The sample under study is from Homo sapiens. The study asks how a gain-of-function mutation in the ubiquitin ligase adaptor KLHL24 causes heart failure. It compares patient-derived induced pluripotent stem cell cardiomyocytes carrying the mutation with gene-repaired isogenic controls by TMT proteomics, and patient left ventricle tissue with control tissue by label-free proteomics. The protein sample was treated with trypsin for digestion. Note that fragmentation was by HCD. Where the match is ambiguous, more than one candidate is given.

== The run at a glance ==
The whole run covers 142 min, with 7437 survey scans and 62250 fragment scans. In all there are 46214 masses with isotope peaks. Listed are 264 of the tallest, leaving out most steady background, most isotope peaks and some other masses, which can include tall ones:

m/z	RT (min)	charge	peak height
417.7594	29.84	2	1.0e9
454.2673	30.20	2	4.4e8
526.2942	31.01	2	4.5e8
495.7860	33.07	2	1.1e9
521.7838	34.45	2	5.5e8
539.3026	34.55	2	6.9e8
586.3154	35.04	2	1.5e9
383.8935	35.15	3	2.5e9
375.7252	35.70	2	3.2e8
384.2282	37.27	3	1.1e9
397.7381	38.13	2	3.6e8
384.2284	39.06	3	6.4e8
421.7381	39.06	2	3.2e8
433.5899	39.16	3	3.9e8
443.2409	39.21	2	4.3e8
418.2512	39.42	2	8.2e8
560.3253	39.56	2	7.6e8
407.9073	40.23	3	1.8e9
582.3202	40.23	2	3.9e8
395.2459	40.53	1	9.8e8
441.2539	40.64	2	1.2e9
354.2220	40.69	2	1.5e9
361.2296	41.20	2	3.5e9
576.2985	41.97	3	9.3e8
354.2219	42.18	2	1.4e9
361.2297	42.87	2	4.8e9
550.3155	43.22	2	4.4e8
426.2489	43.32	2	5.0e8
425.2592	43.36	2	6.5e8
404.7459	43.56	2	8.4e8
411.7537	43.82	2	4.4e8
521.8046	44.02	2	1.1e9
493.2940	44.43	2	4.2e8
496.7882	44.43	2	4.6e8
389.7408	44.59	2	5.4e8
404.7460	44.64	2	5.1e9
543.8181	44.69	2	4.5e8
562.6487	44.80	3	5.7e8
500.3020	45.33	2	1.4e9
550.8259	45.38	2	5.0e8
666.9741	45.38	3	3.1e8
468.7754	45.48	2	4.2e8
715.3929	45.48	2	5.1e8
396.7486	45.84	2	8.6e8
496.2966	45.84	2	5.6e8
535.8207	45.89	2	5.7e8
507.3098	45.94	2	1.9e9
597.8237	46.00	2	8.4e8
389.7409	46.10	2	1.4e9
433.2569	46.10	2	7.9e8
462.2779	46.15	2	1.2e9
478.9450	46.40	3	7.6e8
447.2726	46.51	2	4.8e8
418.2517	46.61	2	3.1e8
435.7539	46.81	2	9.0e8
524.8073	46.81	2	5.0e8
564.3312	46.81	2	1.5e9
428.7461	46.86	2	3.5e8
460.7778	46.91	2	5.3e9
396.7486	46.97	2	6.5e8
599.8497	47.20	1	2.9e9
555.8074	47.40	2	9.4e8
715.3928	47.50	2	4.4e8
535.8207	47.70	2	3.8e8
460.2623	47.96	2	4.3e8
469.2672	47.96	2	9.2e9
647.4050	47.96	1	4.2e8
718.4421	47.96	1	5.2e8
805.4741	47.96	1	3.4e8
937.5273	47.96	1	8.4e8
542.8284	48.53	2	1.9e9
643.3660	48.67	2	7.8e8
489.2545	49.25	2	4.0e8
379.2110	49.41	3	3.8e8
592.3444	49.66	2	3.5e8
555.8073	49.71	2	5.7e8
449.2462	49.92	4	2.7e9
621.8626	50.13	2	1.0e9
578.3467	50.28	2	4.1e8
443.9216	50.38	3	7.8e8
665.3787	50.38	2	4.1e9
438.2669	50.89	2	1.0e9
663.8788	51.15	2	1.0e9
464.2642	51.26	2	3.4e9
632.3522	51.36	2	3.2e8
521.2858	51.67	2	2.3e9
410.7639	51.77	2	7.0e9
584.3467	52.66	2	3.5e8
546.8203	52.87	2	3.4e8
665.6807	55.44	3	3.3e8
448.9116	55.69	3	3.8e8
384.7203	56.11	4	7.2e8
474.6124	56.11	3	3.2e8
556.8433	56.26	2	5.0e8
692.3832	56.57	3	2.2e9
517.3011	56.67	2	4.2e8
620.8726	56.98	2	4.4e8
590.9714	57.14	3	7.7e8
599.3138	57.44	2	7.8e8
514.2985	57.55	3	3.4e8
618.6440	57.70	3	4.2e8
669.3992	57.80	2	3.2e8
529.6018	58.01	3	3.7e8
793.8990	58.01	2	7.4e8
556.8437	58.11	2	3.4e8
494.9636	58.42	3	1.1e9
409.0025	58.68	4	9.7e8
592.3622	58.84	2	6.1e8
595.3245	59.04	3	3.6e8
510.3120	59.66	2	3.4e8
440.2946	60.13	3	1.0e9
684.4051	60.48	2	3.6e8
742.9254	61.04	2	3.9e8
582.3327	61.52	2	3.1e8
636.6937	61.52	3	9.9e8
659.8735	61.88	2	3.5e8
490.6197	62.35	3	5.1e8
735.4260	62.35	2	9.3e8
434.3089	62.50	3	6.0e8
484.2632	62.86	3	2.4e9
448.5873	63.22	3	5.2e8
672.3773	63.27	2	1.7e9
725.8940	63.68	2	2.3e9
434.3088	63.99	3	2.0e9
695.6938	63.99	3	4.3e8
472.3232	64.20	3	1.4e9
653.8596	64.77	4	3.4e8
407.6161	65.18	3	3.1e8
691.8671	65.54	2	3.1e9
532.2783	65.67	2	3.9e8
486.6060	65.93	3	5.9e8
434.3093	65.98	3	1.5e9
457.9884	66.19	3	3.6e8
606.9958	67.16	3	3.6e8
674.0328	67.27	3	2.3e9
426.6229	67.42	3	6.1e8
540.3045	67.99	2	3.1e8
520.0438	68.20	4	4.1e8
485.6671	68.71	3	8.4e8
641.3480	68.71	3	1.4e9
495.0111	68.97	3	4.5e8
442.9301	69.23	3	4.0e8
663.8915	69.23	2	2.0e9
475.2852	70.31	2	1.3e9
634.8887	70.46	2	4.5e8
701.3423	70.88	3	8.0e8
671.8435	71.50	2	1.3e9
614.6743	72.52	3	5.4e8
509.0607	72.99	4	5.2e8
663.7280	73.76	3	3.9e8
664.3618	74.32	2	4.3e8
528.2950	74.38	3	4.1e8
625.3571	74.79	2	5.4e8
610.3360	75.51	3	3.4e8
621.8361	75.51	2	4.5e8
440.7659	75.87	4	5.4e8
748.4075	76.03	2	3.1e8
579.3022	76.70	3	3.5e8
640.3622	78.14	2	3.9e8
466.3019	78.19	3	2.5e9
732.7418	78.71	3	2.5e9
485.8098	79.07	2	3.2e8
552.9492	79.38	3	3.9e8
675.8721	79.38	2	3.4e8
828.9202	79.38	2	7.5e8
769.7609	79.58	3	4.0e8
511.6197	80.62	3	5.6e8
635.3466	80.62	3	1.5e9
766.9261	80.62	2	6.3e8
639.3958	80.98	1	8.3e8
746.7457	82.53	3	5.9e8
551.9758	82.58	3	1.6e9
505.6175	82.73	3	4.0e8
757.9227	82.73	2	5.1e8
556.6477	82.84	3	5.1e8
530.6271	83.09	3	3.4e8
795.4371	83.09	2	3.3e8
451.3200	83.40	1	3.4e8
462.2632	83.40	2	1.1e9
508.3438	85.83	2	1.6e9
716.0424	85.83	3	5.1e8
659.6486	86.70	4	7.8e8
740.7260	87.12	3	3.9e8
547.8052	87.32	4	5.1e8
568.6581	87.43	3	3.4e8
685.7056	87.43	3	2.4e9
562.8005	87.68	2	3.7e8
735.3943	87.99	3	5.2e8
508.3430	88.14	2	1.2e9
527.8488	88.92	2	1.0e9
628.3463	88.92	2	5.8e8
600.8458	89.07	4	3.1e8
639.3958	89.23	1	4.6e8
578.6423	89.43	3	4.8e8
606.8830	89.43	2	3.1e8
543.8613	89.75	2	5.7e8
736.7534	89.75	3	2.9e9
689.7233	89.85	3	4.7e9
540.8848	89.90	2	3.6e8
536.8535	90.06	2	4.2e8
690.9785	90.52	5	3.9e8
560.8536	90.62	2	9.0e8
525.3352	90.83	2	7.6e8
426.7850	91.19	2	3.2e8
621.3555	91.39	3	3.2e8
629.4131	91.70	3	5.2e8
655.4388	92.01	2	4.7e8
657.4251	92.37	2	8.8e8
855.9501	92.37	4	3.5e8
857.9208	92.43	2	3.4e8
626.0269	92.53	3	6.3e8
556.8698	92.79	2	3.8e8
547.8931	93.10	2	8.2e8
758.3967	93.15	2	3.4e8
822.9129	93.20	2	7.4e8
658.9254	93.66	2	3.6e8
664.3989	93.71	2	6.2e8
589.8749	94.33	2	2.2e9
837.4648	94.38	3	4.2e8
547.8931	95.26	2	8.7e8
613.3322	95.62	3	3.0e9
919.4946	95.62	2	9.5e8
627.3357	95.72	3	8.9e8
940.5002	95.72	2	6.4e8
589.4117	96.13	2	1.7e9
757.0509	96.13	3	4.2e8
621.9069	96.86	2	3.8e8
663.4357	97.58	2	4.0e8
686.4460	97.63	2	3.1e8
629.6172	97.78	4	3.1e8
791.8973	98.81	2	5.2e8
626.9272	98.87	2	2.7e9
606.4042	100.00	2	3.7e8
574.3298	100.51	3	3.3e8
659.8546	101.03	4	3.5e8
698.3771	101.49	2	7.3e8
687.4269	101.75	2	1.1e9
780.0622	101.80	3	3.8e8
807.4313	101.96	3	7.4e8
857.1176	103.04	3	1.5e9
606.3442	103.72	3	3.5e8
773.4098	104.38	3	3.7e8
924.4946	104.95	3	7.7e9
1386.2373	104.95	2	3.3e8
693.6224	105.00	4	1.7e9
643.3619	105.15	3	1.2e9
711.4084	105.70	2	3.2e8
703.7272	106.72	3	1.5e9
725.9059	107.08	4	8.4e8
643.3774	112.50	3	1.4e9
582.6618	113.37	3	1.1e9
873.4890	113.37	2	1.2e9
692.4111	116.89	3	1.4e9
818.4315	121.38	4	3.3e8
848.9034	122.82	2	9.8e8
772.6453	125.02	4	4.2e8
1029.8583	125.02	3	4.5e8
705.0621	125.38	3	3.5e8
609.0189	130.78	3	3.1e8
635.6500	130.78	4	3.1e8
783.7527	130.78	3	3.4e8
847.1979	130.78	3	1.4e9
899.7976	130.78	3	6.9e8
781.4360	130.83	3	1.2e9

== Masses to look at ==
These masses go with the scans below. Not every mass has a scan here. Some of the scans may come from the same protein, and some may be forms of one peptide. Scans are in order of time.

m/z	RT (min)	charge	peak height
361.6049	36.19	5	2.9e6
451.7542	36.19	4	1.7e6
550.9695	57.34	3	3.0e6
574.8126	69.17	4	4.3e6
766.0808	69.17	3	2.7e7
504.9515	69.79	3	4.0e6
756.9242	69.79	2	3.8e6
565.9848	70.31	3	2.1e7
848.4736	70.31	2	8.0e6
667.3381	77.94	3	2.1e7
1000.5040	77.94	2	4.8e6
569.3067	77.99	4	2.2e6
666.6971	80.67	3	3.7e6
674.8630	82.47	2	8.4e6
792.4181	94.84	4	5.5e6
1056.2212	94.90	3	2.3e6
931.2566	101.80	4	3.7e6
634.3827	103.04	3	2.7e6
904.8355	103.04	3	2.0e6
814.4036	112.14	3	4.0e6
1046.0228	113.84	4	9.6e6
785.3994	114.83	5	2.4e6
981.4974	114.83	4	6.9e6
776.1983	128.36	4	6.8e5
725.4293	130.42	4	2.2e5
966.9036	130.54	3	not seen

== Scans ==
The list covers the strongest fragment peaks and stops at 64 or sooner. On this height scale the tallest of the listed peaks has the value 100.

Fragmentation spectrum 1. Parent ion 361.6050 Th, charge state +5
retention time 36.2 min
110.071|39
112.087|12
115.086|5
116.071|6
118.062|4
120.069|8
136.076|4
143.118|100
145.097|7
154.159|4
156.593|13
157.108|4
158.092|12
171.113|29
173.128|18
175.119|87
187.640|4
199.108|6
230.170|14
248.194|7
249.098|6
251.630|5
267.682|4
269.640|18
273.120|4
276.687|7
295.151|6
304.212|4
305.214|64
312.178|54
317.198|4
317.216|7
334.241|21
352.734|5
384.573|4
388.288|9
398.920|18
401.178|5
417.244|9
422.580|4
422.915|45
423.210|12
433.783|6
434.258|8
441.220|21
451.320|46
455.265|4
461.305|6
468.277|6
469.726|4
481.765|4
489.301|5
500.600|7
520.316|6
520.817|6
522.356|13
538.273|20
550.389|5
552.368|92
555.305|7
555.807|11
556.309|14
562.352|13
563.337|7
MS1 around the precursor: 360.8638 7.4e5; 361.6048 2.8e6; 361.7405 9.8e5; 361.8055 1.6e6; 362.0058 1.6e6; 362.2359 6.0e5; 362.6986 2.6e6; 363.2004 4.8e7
Likeliest peptide: [+304.2071]-EK[+304.2071]ERDPEHR (very strong)
Protein: Vitamin K epoxide reductase complex subunit 1-like protein 1 (VKORC1L1, Q8N0U8)
Fragment matches: 175.119 y1; 305.214 cleaved tag; 312.178 y2; 422.915 b5^3; 110.071 imm(H); 441.220 y3; 538.273 y4; 269.640 y4^2; 156.593 y2^2; 423.210 y3-18; 112.087 imm(R-17); 158.092 y1-17; 434.258 b1; 433.783 b2^2; 295.151 y2-17; 401.178 int. ERD; 489.301 b3-18^2; 157.108 y1-18; 384.573 b4^3; 455.265 b6^3; 469.726 y7^2

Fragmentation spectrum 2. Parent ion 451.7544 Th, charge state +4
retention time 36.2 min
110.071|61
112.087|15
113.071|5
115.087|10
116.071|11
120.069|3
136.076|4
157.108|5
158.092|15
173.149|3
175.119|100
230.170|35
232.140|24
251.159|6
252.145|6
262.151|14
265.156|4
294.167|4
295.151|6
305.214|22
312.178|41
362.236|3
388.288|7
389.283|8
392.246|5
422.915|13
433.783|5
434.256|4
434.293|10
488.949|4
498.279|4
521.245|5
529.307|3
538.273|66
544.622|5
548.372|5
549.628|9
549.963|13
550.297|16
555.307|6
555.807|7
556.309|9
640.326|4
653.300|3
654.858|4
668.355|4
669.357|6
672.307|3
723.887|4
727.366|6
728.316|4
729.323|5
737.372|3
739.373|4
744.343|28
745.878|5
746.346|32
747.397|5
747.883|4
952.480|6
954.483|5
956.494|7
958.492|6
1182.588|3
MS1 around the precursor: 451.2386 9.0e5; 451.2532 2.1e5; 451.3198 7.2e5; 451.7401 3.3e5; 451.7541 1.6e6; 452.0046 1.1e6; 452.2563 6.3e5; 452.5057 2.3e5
The same neutral mass as scan 1, at another charge and at about the same time. Shared peaks include scan 1's b1, b2^2, b5^3, y1, y2 and y4.
Likeliest peptide: [+304.2071]-EK[+304.2071]ERDPEHR (very strong)
Protein: Vitamin K epoxide reductase complex subunit 1-like protein 1 (VKORC1L1, Q8N0U8)
Fragment matches: 175.119 y1; 538.273 y4; 110.071 imm(H); 312.178 y2; 305.214 cleaved tag; 158.092 y1-17; 112.087 imm(R-17); 422.915 b5^3; 295.151 y2-17; 157.108 y1-18; 433.783 b2^2; 521.245 y4-17; 434.256 b1; 498.279 b7^3; 294.167 y2-18; 653.300 y5

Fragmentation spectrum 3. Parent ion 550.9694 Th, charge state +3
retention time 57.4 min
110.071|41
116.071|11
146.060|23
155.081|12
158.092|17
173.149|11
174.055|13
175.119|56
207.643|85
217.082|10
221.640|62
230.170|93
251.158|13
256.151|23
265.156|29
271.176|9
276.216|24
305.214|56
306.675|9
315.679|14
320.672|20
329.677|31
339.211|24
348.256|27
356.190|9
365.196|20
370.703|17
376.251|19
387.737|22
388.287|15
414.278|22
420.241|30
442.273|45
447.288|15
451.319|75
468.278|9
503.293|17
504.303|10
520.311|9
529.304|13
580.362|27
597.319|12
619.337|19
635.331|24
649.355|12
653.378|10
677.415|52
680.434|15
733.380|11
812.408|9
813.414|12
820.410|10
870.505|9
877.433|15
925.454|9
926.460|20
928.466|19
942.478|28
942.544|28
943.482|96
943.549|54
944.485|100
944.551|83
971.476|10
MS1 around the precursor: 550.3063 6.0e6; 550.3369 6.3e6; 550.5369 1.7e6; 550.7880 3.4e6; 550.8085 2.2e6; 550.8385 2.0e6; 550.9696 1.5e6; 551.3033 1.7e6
Likeliest peptide: [+304.2071]-AAGDGGSGPPEK[+304.2071] (very strong)
Protein: E3 ubiquitin-protein ligase BRE1B (RNF40, O75150)
Fragment matches: 451.319 y1; 305.214 cleaved tag; 677.415 y3; 580.362 y2; 348.256 a1; 339.211 y3^2; 387.737 y4^2; 376.251 b1; 619.337 b4; 447.288 b2; 877.433 b8; 733.380 b6; 820.410 b7

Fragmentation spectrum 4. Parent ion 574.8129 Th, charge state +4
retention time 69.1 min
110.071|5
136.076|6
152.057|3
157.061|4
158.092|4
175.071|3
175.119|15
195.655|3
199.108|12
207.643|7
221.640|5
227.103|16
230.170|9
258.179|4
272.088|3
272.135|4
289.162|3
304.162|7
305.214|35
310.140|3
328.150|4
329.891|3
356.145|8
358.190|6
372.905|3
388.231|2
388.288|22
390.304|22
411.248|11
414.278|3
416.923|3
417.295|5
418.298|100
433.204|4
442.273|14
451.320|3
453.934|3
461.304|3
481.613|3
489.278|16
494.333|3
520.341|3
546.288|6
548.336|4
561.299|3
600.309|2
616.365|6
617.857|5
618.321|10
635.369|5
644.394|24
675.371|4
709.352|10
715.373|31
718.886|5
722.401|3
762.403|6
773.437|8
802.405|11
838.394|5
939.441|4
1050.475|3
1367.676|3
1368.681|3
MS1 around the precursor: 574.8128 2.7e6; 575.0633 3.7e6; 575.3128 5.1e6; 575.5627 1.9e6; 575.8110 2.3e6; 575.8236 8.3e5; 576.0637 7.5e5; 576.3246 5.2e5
Likeliest peptide: [+304.2071]-IPEESSDK[+304.2071]SPETVNR (very strong)
Protein: Muscular LMNA-interacting protein (MLIP, Q5VWP3)
Fragment matches: 418.298 b1; 305.214 cleaved tag; 715.373 y6; 644.394 b3; 390.304 a1; 227.103 int. PE; 489.278 y4; 175.119 y1; 199.108 int. PE-28; 802.405 y7; 618.321 y5; 773.437 b4; 356.145 int. PEE; 762.403 y11^2; 358.190 y6^2; 635.369 int. SDK[+304.2071]; 617.857 y8^2; 718.886 y10^2; 675.371 y9^2; 272.135 y2-17; 328.150 int. PET; 548.336 int. DK[+304.2071]; 157.061 int. SS-18; 158.092 y1-17; 722.401 int. SSDK[+304.2071]; 520.341 int. K[+304.2071]S; 289.162 y2; 175.071 int. SS; 310.140 int. PET-18; 388.231 y3; 600.309 y5-18

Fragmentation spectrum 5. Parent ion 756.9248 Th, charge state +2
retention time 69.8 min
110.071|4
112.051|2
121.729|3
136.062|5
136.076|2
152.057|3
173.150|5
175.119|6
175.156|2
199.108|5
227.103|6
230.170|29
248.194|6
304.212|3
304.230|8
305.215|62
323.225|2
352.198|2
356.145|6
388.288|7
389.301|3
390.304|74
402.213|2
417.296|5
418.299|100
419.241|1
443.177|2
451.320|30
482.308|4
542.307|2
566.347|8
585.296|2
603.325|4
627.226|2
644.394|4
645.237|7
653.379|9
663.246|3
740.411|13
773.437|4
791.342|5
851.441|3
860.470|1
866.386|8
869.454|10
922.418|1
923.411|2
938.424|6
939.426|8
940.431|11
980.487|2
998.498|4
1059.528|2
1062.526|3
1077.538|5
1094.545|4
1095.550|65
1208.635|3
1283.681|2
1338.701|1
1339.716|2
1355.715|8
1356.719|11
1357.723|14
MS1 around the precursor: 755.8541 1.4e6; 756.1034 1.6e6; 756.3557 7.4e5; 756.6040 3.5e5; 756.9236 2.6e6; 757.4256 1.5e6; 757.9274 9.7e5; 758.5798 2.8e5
Relative to scan 4, this peptide measures about 783.39 Da lighter. Shared peaks include scan 4's b1, b3 and b4.
Likeliest peptide: [+304.2071]-IPEESSDK[+304.2071] (very strong)
Protein: Muscular LMNA-interacting protein (MLIP, Q5VWP3)
Fragment matches: 418.299 b1; 390.304 a1; 1095.550 y7; 305.215 cleaved tag; 451.320 y1; 740.411 y4; 869.454 y5; 653.379 y3; 566.347 y2; 645.237 int. PEESSD; 227.103 int. PE; 356.145 int. PEE; 1077.538 y7-18; 199.108 int. PE-28; 773.437 b4; 998.498 y6; 644.394 b3; 1062.526 b7; 851.441 y5-18; 980.487 y6-18; 443.177 int. PEES; 860.470 b5

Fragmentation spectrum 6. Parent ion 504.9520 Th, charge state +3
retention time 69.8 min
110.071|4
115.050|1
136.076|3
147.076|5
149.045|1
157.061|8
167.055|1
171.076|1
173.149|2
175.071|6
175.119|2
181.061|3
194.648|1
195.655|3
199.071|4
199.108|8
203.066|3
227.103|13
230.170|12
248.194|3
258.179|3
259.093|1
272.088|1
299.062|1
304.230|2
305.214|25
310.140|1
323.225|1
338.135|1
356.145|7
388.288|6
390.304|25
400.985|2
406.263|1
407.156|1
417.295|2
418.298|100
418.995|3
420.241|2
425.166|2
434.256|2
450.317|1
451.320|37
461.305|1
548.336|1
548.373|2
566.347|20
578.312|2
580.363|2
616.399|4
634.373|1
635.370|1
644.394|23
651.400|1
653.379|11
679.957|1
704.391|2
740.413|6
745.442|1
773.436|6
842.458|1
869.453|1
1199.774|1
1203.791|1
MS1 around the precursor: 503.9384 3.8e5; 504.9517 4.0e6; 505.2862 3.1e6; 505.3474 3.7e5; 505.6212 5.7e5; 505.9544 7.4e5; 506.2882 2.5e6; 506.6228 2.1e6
Same neutral mass as scan 5, at another charge and at about the same time. Shared peaks include scan 5's b1, b3, b4, y1, y2, y3, y4 and y5.
Likeliest peptide: [+304.2071]-IPEESSDK[+304.2071] (very strong)
Protein: Muscular LMNA-interacting protein (MLIP, Q5VWP3)
Fragment matches: 418.298 b1; 451.320 y1; 305.214 cleaved tag; 390.304 a1; 644.394 b3; 566.347 y2; 227.103 int. PE; 653.379 y3; 199.108 int. PE-28; 157.061 int. SS-18; 356.145 int. PEE; 175.071 int. SS; 773.436 b4; 740.413 y4; 147.076 int. SS-28; 616.399 a3; 203.066 int. SD; 635.370 y3-18; 548.336 y2-18; 745.442 a4; 259.093 int. EE; 842.458 b5-18; 869.453 y5; 338.135 int. PEE-18

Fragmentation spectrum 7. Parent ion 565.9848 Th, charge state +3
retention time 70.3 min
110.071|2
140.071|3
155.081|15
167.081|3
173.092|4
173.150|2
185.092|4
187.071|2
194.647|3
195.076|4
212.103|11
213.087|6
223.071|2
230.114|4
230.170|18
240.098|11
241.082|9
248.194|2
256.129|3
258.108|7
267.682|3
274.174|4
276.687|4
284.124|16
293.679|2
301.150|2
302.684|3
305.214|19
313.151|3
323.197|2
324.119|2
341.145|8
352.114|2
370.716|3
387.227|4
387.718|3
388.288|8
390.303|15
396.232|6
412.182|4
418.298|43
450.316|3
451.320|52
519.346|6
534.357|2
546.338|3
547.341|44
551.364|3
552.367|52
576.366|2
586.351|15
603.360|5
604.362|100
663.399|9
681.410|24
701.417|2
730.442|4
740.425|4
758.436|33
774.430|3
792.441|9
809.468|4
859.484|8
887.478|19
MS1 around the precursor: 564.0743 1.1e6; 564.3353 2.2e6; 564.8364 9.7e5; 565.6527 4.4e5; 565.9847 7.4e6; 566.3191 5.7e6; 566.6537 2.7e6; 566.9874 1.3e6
Likeliest peptide: [+304.2071]-LEGPGEQETK[+304.2071] (very strong)
Protein: Equilibrative nucleoside transporter 1 (SLC29A1, Q99808)
Fragment matches: 604.362 b3; 451.320 y1; 552.367 y2; 547.341 b2; 418.298 b1; 758.436 b5; 681.410 y3; 305.214 cleaved tag; 887.478 b6; 284.124 int. EGP; 586.351 b3-18; 390.303 a1; 155.081 int. GP; 240.098 int. EQ-18; 212.103 int. GPG; 663.399 y3-18; 792.441 y4-17; 859.484 a6; 341.145 int. EGPG; 258.108 int. EQ; 519.346 a2; 396.232 y4-18^2; 740.425 b5-18; 730.442 a5; 276.687 y2^2; 412.182 int. PGEQ; 809.468 y4; 230.114 int. EQ-28; 267.682 y2-18^2; 701.417 b4; 187.071 int. EG; 534.357 y2-18; 576.366 a3

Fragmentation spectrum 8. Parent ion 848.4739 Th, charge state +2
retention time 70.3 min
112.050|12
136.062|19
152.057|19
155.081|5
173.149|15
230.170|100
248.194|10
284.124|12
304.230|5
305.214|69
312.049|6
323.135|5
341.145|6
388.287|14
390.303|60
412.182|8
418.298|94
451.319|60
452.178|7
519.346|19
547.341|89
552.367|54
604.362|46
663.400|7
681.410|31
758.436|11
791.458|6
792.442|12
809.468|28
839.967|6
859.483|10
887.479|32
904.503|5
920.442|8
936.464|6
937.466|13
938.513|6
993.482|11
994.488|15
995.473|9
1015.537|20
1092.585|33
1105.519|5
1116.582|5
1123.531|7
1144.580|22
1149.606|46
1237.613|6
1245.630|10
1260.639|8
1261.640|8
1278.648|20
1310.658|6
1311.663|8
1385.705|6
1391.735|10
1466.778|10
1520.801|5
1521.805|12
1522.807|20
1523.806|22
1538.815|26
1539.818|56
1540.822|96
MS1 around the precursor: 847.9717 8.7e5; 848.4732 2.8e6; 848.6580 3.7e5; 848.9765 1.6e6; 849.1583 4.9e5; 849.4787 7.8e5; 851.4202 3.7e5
The same neutral mass as scan 7, in a different charge state and at about the same time. Recurring here: that scan's b2, b3, b5, b6, y1, y2, y3 and y4.
Likeliest peptide: [+304.2071]-LEGPGEQETK[+304.2071] (very strong)
Protein: Equilibrative nucleoside transporter 1 (SLC29A1, Q99808)
Fragment matches: 418.298 b1; 547.341 b2; 305.214 cleaved tag; 390.303 a1; 451.319 y1; 552.367 y2; 604.362 b3; 1149.606 y8; 1092.585 y7; 887.479 b6; 681.410 y3; 809.468 y4; 1144.580 b8; 1015.537 b7; 1278.648 y9; 519.346 a2; 792.442 y4-17; 284.124 int. EGP; 758.436 b5; 859.483 a6; 1245.630 b9; 1261.640 y9-18 isotope; 1260.639 y9-18; 412.182 int. PGEQ; 663.400 y3-18; 938.513 y5; 341.145 int. EGPG; 839.967 prec-17^2; 791.458 y4-18; 1116.582 a8; 155.081 int. GP

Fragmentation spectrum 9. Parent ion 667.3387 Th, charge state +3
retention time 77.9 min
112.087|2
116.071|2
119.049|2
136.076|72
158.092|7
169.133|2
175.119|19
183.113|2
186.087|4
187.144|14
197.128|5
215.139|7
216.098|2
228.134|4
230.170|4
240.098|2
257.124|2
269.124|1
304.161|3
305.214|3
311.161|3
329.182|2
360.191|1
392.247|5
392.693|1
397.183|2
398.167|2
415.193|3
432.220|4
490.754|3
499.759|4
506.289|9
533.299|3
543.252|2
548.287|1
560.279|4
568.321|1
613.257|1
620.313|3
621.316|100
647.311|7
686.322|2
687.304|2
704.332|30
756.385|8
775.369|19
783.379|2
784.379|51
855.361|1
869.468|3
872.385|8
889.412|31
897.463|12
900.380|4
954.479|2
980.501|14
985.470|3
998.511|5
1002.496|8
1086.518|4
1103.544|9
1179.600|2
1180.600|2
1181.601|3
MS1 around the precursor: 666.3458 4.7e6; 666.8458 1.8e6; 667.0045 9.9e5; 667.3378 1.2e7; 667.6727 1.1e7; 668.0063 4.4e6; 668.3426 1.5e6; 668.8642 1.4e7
Likeliest peptide: [+304.2071]-SNDYLTLNAGSQQER (very strong)
Protein: Muscular LMNA-interacting protein (MLIP, Q5VWP3)
Fragment matches: 621.316 b3; 136.076 imm(Y); 784.379 b4; 889.412 y8; 704.332 y6; 775.369 y7; 175.119 y1; 187.144 int. LT-28; 980.501 b6-18; 897.463 b5; 1103.544 y10; 506.289 b2; 756.385 a4; 1002.496 y9; 872.385 y8-17; 215.139 int. LT; 158.092 y1-17; 647.311 y5; 197.128 int. LT-18; 998.511 b6; 392.247 b1; 186.087 int. NA; 1086.518 y10-17; 432.220 y3; 228.134 int. LN; 560.279 y4; 305.214 cleaved tag; 985.470 y9-17; 869.468 a5; 304.161 y2; 415.193 y3-17; 687.304 y6-17; 216.098 int. SQ; 543.252 y4-17; 686.322 y6-18; 329.182 int. TLN; 112.087 imm(R-17); 257.124 int. QQ

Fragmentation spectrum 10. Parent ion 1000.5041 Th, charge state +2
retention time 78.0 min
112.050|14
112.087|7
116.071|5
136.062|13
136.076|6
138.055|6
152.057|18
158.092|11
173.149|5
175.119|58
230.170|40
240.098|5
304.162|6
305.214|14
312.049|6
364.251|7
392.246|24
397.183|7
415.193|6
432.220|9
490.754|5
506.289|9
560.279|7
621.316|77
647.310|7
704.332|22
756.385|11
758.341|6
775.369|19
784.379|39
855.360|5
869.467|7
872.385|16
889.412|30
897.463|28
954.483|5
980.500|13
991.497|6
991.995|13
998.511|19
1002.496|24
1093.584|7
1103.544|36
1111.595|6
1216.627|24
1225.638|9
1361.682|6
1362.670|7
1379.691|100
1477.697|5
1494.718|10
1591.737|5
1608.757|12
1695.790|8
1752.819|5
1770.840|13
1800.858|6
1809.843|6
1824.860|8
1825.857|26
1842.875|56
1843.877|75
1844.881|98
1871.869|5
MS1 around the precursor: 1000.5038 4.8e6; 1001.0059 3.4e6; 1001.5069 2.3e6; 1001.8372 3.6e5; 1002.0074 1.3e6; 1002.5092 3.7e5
Same neutral mass as scan 9, in a different charge state and at about the same time. Recurring here: that scan's y3, y4, y5, y6, y7, y8, y9 and y10.
Likeliest peptide: [+304.2071]-SNDYLTLNAGSQQER (very strong)
Protein: Muscular LMNA-interacting protein (MLIP, Q5VWP3)
Fragment matches: 1379.691 y12; 621.316 b3; 175.119 y1; 784.379 b4; 1103.544 y10; 889.412 y8; 897.463 b5; 392.246 b1; 1216.627 y11; 1002.496 y9; 704.332 y6; 998.511 b6; 775.369 y7; 872.385 y8-17; 305.214 cleaved tag; 980.500 b6-18; 991.995 prec-17^2; 1608.757 y14; 756.385 a4; 158.092 y1-17; 1494.718 y13; 1225.638 b8; 432.220 y3; 506.289 b2; 112.087 imm(R-17); 560.279 y4; 364.251 a1; 869.467 a5; 1362.670 y12-17; 647.310 y5; 1093.584 b7-18; 304.162 y2; 415.193 y3-17; 991.497 prec-18^2; 136.076 imm(Y); 1361.682 y12-18; 1111.595 b7; 758.341 y7-17; 1477.697 y13-17; 1591.737 y14-17

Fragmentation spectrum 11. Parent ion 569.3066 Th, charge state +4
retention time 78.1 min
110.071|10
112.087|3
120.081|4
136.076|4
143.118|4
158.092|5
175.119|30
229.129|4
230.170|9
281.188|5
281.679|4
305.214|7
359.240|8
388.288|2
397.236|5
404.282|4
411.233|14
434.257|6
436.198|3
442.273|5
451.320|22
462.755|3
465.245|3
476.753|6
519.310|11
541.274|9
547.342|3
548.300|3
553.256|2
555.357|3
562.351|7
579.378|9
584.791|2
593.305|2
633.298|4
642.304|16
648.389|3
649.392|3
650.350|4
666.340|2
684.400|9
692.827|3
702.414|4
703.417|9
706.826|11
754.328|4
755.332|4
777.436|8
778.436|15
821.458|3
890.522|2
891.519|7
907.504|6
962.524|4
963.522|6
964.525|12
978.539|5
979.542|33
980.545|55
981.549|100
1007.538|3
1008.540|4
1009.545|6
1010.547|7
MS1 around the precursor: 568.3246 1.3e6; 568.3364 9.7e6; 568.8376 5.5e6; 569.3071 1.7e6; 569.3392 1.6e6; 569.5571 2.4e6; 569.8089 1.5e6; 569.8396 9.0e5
Likeliest peptide: [+304.2071]-HIEHMESDELGLQK[+304.2071] (very strong)
Protein: E3 ubiquitin-protein ligase BRE1B (RNF40, O75150)
Fragment matches: 451.320 y1; 642.304 b8^2; 411.233 b4^2; 706.826 b9^2; 110.071 imm(H); 684.400 b3; 579.378 y2; 541.274 b6^2; 305.214 cleaved tag; 562.351 y2-17; 476.753 b5^2; 442.273 b1; 281.679 y2-17^2; 633.298 b8-18^2; 555.357 b2; 821.458 b4; 584.791 b7^2

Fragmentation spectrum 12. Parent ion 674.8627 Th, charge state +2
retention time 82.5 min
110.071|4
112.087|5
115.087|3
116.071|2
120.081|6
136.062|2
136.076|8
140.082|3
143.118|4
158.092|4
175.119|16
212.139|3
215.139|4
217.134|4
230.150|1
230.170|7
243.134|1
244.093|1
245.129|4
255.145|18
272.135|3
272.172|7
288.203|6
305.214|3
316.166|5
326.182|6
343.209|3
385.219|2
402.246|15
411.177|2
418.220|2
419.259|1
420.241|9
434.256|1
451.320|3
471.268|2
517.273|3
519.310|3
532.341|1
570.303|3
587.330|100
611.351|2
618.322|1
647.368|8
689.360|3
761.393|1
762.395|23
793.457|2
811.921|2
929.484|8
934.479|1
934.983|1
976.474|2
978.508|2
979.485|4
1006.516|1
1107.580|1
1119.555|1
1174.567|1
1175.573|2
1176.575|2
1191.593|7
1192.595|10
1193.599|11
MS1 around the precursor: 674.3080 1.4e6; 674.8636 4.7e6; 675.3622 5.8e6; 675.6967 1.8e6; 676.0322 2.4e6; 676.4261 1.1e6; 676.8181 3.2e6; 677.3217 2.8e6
Likeliest peptide: [+304.2071]-DVQDPFAPR (very strong)
Protein: Transcription elongation factor A protein-like 3 (TCEAL3, Q969E4) (or a close relative)
Fragment matches: 587.330 y5; 762.395 b4; 255.145 y2-17; 175.119 y1; 420.241 b1; 647.368 b3; 929.484 y8; 272.172 y2; 120.081 imm(F); 326.182 y3-17; 316.166 int. PFA; 112.087 imm(R-17); 245.129 int. PF; 158.092 y1-17; 217.134 int. PF-28; 570.303 y5-17; 519.310 b2; 305.214 cleaved tag; 343.209 y3; 244.093 int. QD; 1006.516 b6

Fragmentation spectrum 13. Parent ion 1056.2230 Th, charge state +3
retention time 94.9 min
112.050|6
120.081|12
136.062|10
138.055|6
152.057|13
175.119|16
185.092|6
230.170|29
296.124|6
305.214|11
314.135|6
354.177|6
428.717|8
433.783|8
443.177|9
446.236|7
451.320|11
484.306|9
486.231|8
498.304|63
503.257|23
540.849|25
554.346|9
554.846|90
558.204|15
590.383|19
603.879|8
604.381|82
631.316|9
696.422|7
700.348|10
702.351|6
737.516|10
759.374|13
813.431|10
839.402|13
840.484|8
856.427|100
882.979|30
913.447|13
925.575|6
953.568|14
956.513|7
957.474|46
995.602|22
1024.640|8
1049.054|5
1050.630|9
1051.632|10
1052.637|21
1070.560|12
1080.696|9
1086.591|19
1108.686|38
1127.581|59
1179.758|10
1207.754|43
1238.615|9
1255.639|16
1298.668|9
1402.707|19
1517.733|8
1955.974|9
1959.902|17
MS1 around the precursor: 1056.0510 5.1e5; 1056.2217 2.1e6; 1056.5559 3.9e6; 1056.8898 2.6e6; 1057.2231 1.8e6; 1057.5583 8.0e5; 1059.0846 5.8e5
Likeliest peptide: [+304.2071]-K[+304.2071]EELVPSEEDFQGITPGAQGPSSR (very strong)
Protein: E3 ubiquitin-protein ligase BRE1B (RNF40, O75150)
Fragment matches: 856.427 y9; 554.846 b4^2; 604.381 b5^2; 498.304 b3^2; 1127.581 y12; 957.474 y10; 1207.754 b5; 1108.686 b4; 882.979 b10^2; 503.257 y5; 995.602 b3; 1402.707 y14; 1959.902 y19; 1255.639 y13; 175.119 y1; 558.204 int. PSEED; 759.374 y8; 839.402 y9-17; 1070.560 y11; 120.081 imm(F); 305.214 cleaved tag; 1179.758 a5; 737.516 b1; 631.316 y6; 1238.615 y13-17; 443.177 int. PSEE; 1080.696 a4; 1517.733 y15; 428.717 y9^2; 433.783 b2^2; 486.231 y5-17; 446.236 y4; 956.513 b11^2; 696.422 b7^2; 314.135 int. PSE; 185.092 int. PS; 296.124 int. PSE-18; 702.351 y7; 354.177 int. PGAQ; 1049.054 b13^2

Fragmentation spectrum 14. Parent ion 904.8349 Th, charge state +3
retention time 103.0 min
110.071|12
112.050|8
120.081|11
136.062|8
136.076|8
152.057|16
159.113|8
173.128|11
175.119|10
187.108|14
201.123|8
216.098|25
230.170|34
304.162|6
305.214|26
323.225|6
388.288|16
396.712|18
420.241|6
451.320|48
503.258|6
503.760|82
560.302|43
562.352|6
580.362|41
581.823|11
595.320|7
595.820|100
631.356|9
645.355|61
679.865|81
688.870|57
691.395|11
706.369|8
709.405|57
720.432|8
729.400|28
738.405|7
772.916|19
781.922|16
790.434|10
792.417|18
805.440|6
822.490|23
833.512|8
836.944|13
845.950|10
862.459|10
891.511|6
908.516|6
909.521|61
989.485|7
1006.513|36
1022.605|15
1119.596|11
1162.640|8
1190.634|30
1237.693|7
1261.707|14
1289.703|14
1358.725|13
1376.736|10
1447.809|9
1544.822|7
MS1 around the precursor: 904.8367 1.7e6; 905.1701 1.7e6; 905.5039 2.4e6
Likeliest peptide: [+304.2071]-RSEDVDLAVSVSQISIEEK[+304.2071] (very strong)
Protein: Isoform Delta of Glycogenin-2 (GYG2, O15488-4)
Fragment matches: 595.820 b8^2; 503.760 b6^2; 679.865 b10-18^2; 909.521 y5; 645.355 b9^2; 709.405 y3; 688.870 b10^2; 451.320 y1; 560.302 b7^2; 580.362 y2; 1006.513 b6; 1190.634 b8; 729.400 b11-18^2; 305.214 cleaved tag; 216.098 int. SQ; 822.490 y4; 772.916 b12-18^2; 792.417 b4; 396.712 b4^2; 781.922 b12^2; 1022.605 y6; 1289.703 b9; 187.108 int. VS; 1261.707 a9; 836.944 b13-18^2; 1358.725 b10-18; 691.395 y3-18; 1119.596 b7; 173.128 int. IS-28; 845.950 b13^2; 1376.736 b10; 159.113 int. VS-28; 201.123 int. IS; 1162.640 a8; 738.405 b11^2; 1237.693 y8; 989.485 b6-17; 1544.822 b12-18; 562.352 y2-18; 891.511 y5-18

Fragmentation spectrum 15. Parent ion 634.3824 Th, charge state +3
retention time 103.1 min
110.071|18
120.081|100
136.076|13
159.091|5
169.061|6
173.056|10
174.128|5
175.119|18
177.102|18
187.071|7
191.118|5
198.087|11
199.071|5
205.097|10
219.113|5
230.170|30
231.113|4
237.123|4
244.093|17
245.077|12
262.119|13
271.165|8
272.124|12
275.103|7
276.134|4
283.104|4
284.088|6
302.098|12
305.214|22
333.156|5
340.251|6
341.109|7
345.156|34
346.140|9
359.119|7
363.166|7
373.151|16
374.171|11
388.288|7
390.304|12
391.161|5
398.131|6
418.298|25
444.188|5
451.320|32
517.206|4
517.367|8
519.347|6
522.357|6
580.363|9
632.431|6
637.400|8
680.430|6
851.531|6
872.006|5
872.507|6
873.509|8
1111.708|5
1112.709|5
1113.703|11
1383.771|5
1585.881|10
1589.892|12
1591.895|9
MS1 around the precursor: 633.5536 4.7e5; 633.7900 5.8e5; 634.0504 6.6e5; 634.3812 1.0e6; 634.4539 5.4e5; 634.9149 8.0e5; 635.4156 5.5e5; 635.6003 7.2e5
Likeliest peptide: [+304.2071]-LVYLNEAWK[+304.2071]R via the M+1 peak (weak)
Protein: Vitamin K epoxide reductase complex subunit 1-like protein 1 (VKORC1L1, Q8N0U8), if the peptide is right
Fragment matches: 418.298 b1; 305.214 cleaved tag; 175.119 y1; 136.076 imm(Y); 390.304 a1; 517.367 b2; 680.430 b3; 159.091 imm(W); 1383.771 y8

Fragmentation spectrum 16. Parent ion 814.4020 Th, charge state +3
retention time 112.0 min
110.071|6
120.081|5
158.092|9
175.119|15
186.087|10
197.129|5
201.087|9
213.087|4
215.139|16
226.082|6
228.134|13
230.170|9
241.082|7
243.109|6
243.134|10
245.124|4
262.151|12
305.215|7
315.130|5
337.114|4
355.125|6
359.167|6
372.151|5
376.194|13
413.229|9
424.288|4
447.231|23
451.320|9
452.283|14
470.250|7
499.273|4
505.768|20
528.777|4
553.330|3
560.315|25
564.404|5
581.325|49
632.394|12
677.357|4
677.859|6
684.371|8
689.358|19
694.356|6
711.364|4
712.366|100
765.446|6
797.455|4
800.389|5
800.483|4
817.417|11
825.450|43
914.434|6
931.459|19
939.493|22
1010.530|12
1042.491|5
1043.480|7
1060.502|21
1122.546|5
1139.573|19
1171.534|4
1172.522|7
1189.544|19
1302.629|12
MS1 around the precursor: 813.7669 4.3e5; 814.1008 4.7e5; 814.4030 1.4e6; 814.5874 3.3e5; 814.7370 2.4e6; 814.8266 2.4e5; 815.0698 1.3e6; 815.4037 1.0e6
Likeliest peptide: [+304.2071]-FEMLNAELEENQELANSR (very strong)
Protein: E3 ubiquitin-protein ligase BRE1B (RNF40, O75150)
Fragment matches: 712.366 b3; 581.325 b2; 825.450 b4; 560.315 y5; 447.231 y4; 939.493 b5; 1060.502 y9; 931.459 y8; 1189.544 y10; 689.358 y6; 1139.573 b7; 215.139 int. EL-28; 175.119 y1; 452.283 b1; 376.194 y3; 228.134 int. LN; 262.151 y2; 1010.530 b6; 1302.629 y11; 817.417 y7; 186.087 int. NA; 243.134 int. EL; 158.092 y1-17; 201.087 int. AE; 684.371 a3; 1172.522 y10-17; 305.215 cleaved tag; 1043.480 y9-17; 243.109 int. NQ; 359.167 y3-17; 914.434 y8-17; 694.356 b3-18; 372.151 int. ENQ; 800.389 y7-17; 315.130 int. NAE; 120.081 imm(F); 1122.546 b7-17; 1042.491 y9-18; 797.455 a4; 1171.534 y10-18; 424.288 a1; 245.124 y2-17; 553.330 a2

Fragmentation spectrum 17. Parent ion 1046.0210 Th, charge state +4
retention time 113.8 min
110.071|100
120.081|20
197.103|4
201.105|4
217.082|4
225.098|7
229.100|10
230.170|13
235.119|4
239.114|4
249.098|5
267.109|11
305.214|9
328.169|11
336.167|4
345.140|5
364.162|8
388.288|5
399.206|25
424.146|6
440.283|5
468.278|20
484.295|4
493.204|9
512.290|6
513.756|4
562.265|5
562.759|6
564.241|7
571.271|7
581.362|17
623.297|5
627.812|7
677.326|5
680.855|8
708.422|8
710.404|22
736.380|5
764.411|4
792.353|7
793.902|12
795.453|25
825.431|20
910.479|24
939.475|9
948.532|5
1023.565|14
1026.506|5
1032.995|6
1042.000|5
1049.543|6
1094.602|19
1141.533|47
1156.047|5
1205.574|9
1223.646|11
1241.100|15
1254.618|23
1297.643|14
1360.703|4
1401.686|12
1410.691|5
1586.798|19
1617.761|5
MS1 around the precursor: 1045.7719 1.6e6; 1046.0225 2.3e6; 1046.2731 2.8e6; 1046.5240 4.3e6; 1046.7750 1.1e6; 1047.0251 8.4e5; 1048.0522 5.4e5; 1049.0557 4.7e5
Likeliest peptide: [+304.2071]-YLEDNSDLFSEQLSHPMVAIPEHEALDSK[+304.2071]EQ via the M+1 peak (very strong)
Protein: a variant or close relative of Muscular LMNA-interacting protein (MLIP, Q5VWP3)
Fragment matches: 110.071 imm(H); 1141.533 b7; 399.206 int. PMVA; 795.453 y4; 910.479 y5; 1254.618 b8; 710.404 b3; 120.081 imm(F); 468.278 b1; 825.431 b4; 1586.798 y11; 1094.602 y7; 581.362 b2; 1241.100 b19^2; 1023.565 y6; 1297.643 b20^2; 793.902 y11^2; 1401.686 b9; 328.169 int. PMV; 267.109 int. EH; 1223.646 y8; 229.100 int. PM; 493.204 int. PEHE; 305.214 cleaved tag; 939.475 b5; 1205.574 b18^2; 708.422 y3; 364.162 int. PEH; 680.855 y9^2; 564.241 int. PEHEA; 225.098 int. SH; 512.290 y6^2; 1032.995 b15-18^2; 1049.543 y16^2; 1156.047 b17^2; 1026.506 b6; 1042.000 b15^2; 677.326 int. PEHEAL; 345.140 int. SEQ; 1410.691 b22^2; 440.283 a1; 1617.761 b11; 249.098 int. EH-18; 197.103 int. SH-28; 235.119 int. HP; 201.105 int. PM-28; 1360.703 y9; 239.114 int. EH-28; 217.082 int. SE; 764.411 int. DSK[+304.2071]E

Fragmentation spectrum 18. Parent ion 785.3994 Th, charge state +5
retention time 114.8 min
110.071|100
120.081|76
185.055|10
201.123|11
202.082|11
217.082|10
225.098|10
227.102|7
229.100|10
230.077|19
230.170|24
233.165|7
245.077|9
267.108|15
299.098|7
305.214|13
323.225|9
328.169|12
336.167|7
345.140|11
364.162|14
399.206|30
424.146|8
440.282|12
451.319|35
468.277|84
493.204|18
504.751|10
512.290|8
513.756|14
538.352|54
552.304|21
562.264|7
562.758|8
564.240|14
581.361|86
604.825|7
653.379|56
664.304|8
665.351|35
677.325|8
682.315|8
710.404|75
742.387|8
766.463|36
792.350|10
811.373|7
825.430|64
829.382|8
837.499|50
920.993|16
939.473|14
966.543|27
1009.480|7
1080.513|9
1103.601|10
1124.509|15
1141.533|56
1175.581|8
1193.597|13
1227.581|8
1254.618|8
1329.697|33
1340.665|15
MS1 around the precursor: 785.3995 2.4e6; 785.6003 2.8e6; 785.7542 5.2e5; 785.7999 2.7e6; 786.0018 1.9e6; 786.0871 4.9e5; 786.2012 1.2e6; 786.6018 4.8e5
Likeliest peptide: [+304.2071]-YLEDNSDLFSEQLSHPMVAIPEHEALDSK[+304.2071] (very strong)
Protein: a variant or close relative of Muscular LMNA-interacting protein (MLIP, Q5VWP3)
Fragment matches: 110.071 imm(H); 581.361 b2; 468.277 b1; 120.081 imm(F); 710.404 b3; 825.430 b4; 1141.533 b7; 653.379 y3; 538.352 y2; 837.499 y5; 766.463 y4; 665.351 y9^2; 451.319 y1; 1329.697 y9; 399.206 int. PMVA; 966.543 y6; 552.304 y7^2; 230.077 int. DN; 493.204 int. PEHE; 920.993 y14^2; 267.108 int. EH; 1124.509 b7-17; 939.473 b5; 364.162 int. PEH; 564.240 int. PEHEA; 305.214 cleaved tag; 328.169 int. PMV; 440.282 a1; 345.140 int. SEQ; 201.123 int. LS; 202.082 int. NS; 229.100 int. PM; 225.098 int. SH; 217.082 int. SE; 1103.601 y7; 245.077 int. ED; 677.325 int. PEHEAL; 1254.618 b8; 512.290 int. PMVAI; 1009.480 b6-17; 227.102 int. PE

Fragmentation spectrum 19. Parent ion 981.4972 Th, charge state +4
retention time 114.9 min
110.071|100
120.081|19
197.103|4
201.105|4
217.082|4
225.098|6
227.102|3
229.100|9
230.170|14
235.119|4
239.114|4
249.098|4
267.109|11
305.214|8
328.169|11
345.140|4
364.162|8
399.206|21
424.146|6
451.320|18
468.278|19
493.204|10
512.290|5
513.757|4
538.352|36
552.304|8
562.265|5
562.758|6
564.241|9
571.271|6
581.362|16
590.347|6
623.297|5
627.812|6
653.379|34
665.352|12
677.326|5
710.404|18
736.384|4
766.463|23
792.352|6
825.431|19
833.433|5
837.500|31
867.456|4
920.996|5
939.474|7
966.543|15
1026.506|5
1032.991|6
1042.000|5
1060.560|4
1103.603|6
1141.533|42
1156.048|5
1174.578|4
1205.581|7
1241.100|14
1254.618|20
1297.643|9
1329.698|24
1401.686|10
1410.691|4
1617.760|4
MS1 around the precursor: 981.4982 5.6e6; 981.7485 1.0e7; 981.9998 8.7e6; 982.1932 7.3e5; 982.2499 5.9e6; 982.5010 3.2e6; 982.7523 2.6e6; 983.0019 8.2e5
Same neutral mass as scan 18, at another charge and at about the same time. Shared peaks include scan 18's y4, y5, y6, y7, y7^2, y9, y9^2 and y14^2.
Likeliest peptide: [+304.2071]-YLEDNSDLFSEQLSHPMVAIPEHEALDSK[+304.2071] (very strong)
Protein: a variant or close relative of Muscular LMNA-interacting protein (MLIP, Q5VWP3)
Fragment matches: 110.071 imm(H); 1141.533 b7; 538.352 y2; 653.379 y3; 837.500 y5; 1329.698 y9; 766.463 y4; 399.206 int. PMVA; 1254.618 b8; 120.081 imm(F); 468.278 b1; 825.431 b4; 451.320 y1; 710.404 b3; 581.362 b2; 966.543 y6; 1241.100 b19^2; 665.352 y9^2; 267.109 int. EH; 328.169 int. PMV; 1401.686 b9; 493.204 int. PEHE; 1297.643 b20^2; 564.241 int. PEHEA; 229.100 int. PM; 552.304 y7^2; 364.162 int. PEH; 305.214 cleaved tag; 1205.581 b18^2; 939.474 b5; 1032.991 b15-18^2; 225.098 int. SH; 1103.603 y7; 512.290 int. PMVAI; 677.326 int. PEHEAL; 1156.048 b17^2; 1026.506 b6; 1042.000 b15^2; 920.996 y14^2; 197.103 int. SH-28; 239.114 int. EH-28; 249.098 int. EH-18; 217.082 int. SE; 1617.760 b11; 1410.691 b22^2; 345.140 int. SEQ; 235.119 int. HP; 201.105 int. PM-28; 227.102 int. PE

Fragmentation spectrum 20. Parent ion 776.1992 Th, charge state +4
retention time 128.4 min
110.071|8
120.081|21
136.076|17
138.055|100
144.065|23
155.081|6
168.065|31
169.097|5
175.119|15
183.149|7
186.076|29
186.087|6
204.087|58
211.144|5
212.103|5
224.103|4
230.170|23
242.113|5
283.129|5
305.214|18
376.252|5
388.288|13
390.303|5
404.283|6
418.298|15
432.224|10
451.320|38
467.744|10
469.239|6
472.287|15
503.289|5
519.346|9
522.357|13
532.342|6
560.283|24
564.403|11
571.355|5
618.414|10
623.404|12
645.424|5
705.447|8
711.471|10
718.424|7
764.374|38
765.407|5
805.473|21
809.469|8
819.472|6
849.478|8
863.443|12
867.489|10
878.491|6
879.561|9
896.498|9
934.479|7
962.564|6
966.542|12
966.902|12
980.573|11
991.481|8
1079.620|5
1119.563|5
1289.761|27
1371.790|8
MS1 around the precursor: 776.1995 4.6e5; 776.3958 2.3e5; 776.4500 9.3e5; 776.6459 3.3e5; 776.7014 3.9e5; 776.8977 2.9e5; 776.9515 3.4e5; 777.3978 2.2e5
Likeliest peptide: [+304.2071]-LTVSAGGSEAK[+304.2071]PLIFTFVPTVR and O-linked sugar of composition HexNAc1 (+203.079 Da), position not fixed by the fragments (strong)
Protein: a variant or close relative of Muscular LMNA-interacting protein (MLIP, Q5VWP3)
Fragment matches: 138.055 oxonium HexNAc fragment; 204.087 oxonium HexNAc; 168.065 oxonium HexNAc-2H2O; 186.076 oxonium HexNAc-H2O; 1289.761 y11; 144.065 oxonium HexNAc fragment; 120.081 imm(F); 805.473 b11^2; 305.214 cleaved tag; 418.298 b1; 472.287 y4; 175.119 y1; 966.542 y8; 966.902 Y0^3; 618.414 b3; 519.346 b2; 705.447 b4; 183.149 int. PL-28; 718.424 y6; 186.087 int. AGG; 819.472 y7; 211.144 int. PL; 390.303 a1; 571.355 y5; 1079.620 y9

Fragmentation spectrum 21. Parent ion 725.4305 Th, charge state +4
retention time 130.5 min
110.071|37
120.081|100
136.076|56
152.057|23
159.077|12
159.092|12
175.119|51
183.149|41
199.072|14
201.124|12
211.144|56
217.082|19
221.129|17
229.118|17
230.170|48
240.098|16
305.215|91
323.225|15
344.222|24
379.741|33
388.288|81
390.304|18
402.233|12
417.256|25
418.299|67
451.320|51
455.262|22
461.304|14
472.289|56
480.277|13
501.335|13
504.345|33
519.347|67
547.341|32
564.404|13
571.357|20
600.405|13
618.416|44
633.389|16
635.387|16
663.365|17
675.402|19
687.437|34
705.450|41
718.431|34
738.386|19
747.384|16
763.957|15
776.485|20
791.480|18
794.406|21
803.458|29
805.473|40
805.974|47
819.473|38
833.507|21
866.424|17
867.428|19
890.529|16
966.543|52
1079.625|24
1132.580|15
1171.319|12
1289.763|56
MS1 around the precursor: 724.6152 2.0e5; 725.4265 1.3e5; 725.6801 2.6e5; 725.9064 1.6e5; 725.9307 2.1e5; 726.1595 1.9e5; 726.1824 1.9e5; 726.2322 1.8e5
Likeliest peptide: [+304.2071]-LTVSAGGSEAK[+304.2071]PLIFTFVPTVR (very strong)
Protein: a variant or close relative of Muscular LMNA-interacting protein (MLIP, Q5VWP3)
Fragment matches: 120.081 imm(F); 305.215 cleaved tag; 418.299 b1; 519.347 b2; 1289.763 y11; 211.144 int. PL; 472.289 y4; 966.543 y8; 175.119 y1; 805.974 b11^2 isotope; 618.416 b3; 183.149 int. PL-28; 705.450 b4; 805.473 b11^2; 819.473 y7; 718.431 y6; 687.437 b4-18; 504.345 int. AK[+304.2071]; 1079.625 y9; 455.262 y4-17; 833.507 b6; 571.357 y5; 776.485 b5; 217.082 int. SE; 390.304 a1; 633.389 int. EAK[+304.2071]; 890.529 b7; 199.072 int. SE-18; 501.335 b2-18; 600.405 b3-18; 201.124 int. TV; 159.077 int. SA

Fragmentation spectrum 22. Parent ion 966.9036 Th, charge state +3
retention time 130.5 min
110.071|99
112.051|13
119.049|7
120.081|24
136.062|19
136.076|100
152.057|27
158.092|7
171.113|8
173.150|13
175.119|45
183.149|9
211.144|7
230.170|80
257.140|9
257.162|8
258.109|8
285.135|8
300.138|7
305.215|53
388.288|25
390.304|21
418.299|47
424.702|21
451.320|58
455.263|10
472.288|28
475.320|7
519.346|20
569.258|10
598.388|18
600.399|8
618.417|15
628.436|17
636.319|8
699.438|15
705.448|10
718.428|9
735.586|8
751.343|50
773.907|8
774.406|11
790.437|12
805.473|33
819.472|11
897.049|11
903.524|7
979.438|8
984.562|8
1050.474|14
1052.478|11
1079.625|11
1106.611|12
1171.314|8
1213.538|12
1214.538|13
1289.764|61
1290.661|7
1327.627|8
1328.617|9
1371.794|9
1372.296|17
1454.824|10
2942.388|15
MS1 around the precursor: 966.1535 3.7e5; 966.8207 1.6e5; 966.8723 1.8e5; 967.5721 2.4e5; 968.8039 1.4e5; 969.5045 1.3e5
The same neutral mass as scan 21, at another charge and at about the same time. Shared peaks include scan 21's b4, b11^2, y1, y4, y6, y7, y9 and y11.
Likeliest peptide: [+304.2071]-LTVSAGGSEAK[+304.2071]PLIFTFVPTVR (very strong)
Protein: a variant or close relative of Muscular LMNA-interacting protein (MLIP, Q5VWP3)
Fragment matches: 1289.764 y11; 305.215 cleaved tag; 418.299 b1; 175.119 y1; 805.473 b11^2; 472.288 y4; 120.081 imm(F); 390.304 a1; 519.346 b2; 618.417 b3; 1106.611 b9; 819.472 y7; 1079.625 y9; 897.049 y13^2; 705.448 b4; 455.263 y4-17; 718.428 y6; 600.399 b3-18; 257.162 y2-17; 158.092 y1-17

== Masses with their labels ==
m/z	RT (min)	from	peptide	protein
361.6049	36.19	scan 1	[+304.2071]-EK[+304.2071]ERDPEHR	VKORC1L1
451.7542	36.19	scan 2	[+304.2071]-EK[+304.2071]ERDPEHR	VKORC1L1
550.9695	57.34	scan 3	[+304.2071]-AAGDGGSGPPEK[+304.2071]	RNF40
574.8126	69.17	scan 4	[+304.2071]-IPEESSDK[+304.2071]SPETVNR	MLIP
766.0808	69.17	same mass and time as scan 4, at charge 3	[+304.2071]-IPEESSDK[+304.2071]SPETVNR	MLIP
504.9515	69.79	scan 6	[+304.2071]-IPEESSDK[+304.2071]	MLIP
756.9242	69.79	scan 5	[+304.2071]-IPEESSDK[+304.2071]	MLIP
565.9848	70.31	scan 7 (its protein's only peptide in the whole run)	[+304.2071]-LEGPGEQETK[+304.2071]	SLC29A1 (rests on one peptide)
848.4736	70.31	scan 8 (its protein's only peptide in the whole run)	[+304.2071]-LEGPGEQETK[+304.2071]	SLC29A1 (rests on one peptide)
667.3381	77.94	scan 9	[+304.2071]-SNDYLTLNAGSQQER	MLIP
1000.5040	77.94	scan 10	[+304.2071]-SNDYLTLNAGSQQER	MLIP
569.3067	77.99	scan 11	[+304.2071]-HIEHMESDELGLQK[+304.2071]	RNF40
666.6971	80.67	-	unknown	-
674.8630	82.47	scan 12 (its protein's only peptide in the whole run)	[+304.2071]-DVQDPFAPR	TCEAL3 (or a close relative) (rests on one peptide)
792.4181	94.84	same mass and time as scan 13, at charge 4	[+304.2071]-K[+304.2071]EELVPSEEDFQGITPGAQGPSSR	RNF40
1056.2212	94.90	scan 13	[+304.2071]-K[+304.2071]EELVPSEEDFQGITPGAQGPSSR	RNF40
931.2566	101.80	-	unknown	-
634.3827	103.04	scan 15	[+304.2071]-LVYLNEAWK[+304.2071]R via the M+1 peak (only a guess)	VKORC1L1, if the peptide is right
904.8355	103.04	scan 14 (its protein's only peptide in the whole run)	[+304.2071]-RSEDVDLAVSVSQISIEEK[+304.2071]	GYG2 (rests on one peptide)
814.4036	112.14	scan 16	[+304.2071]-FEMLNAELEENQELANSR	RNF40
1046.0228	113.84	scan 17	[+304.2071]-YLEDNSDLFSEQLSHPMVAIPEHEALDSK[+304.2071]EQ via the M+1 peak	a variant or close relative of MLIP
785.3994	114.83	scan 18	[+304.2071]-YLEDNSDLFSEQLSHPMVAIPEHEALDSK[+304.2071]	a variant or close relative of MLIP
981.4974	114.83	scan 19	[+304.2071]-YLEDNSDLFSEQLSHPMVAIPEHEALDSK[+304.2071]	a variant or close relative of MLIP
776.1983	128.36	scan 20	[+304.2071]-LTVSAGGSEAK[+304.2071]PLIFTFVPTVR, carrying O-linked sugar of composition HexNAc1 (+203.079 Da) at an undetermined site	a variant or close relative of MLIP
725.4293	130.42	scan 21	[+304.2071]-LTVSAGGSEAK[+304.2071]PLIFTFVPTVR	a variant or close relative of MLIP
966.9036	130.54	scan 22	[+304.2071]-LTVSAGGSEAK[+304.2071]PLIFTFVPTVR	a variant or close relative of MLIP

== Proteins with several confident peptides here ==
- Scans 3, 11, 13 and 16: 4 peptides of E3 ubiquitin-protein ligase BRE1B (RNF40, O75150). These scans cover residues 9-20, 332-349, 426-439 and 579-602 of its 1001 residues.
- Scans 4, 5, 6, 9, 10, 17, 18, 19, 20, 21 and 22: 6 peptides of Muscular LMNA-interacting protein (MLIP, Q5VWP3) or of its close relatives.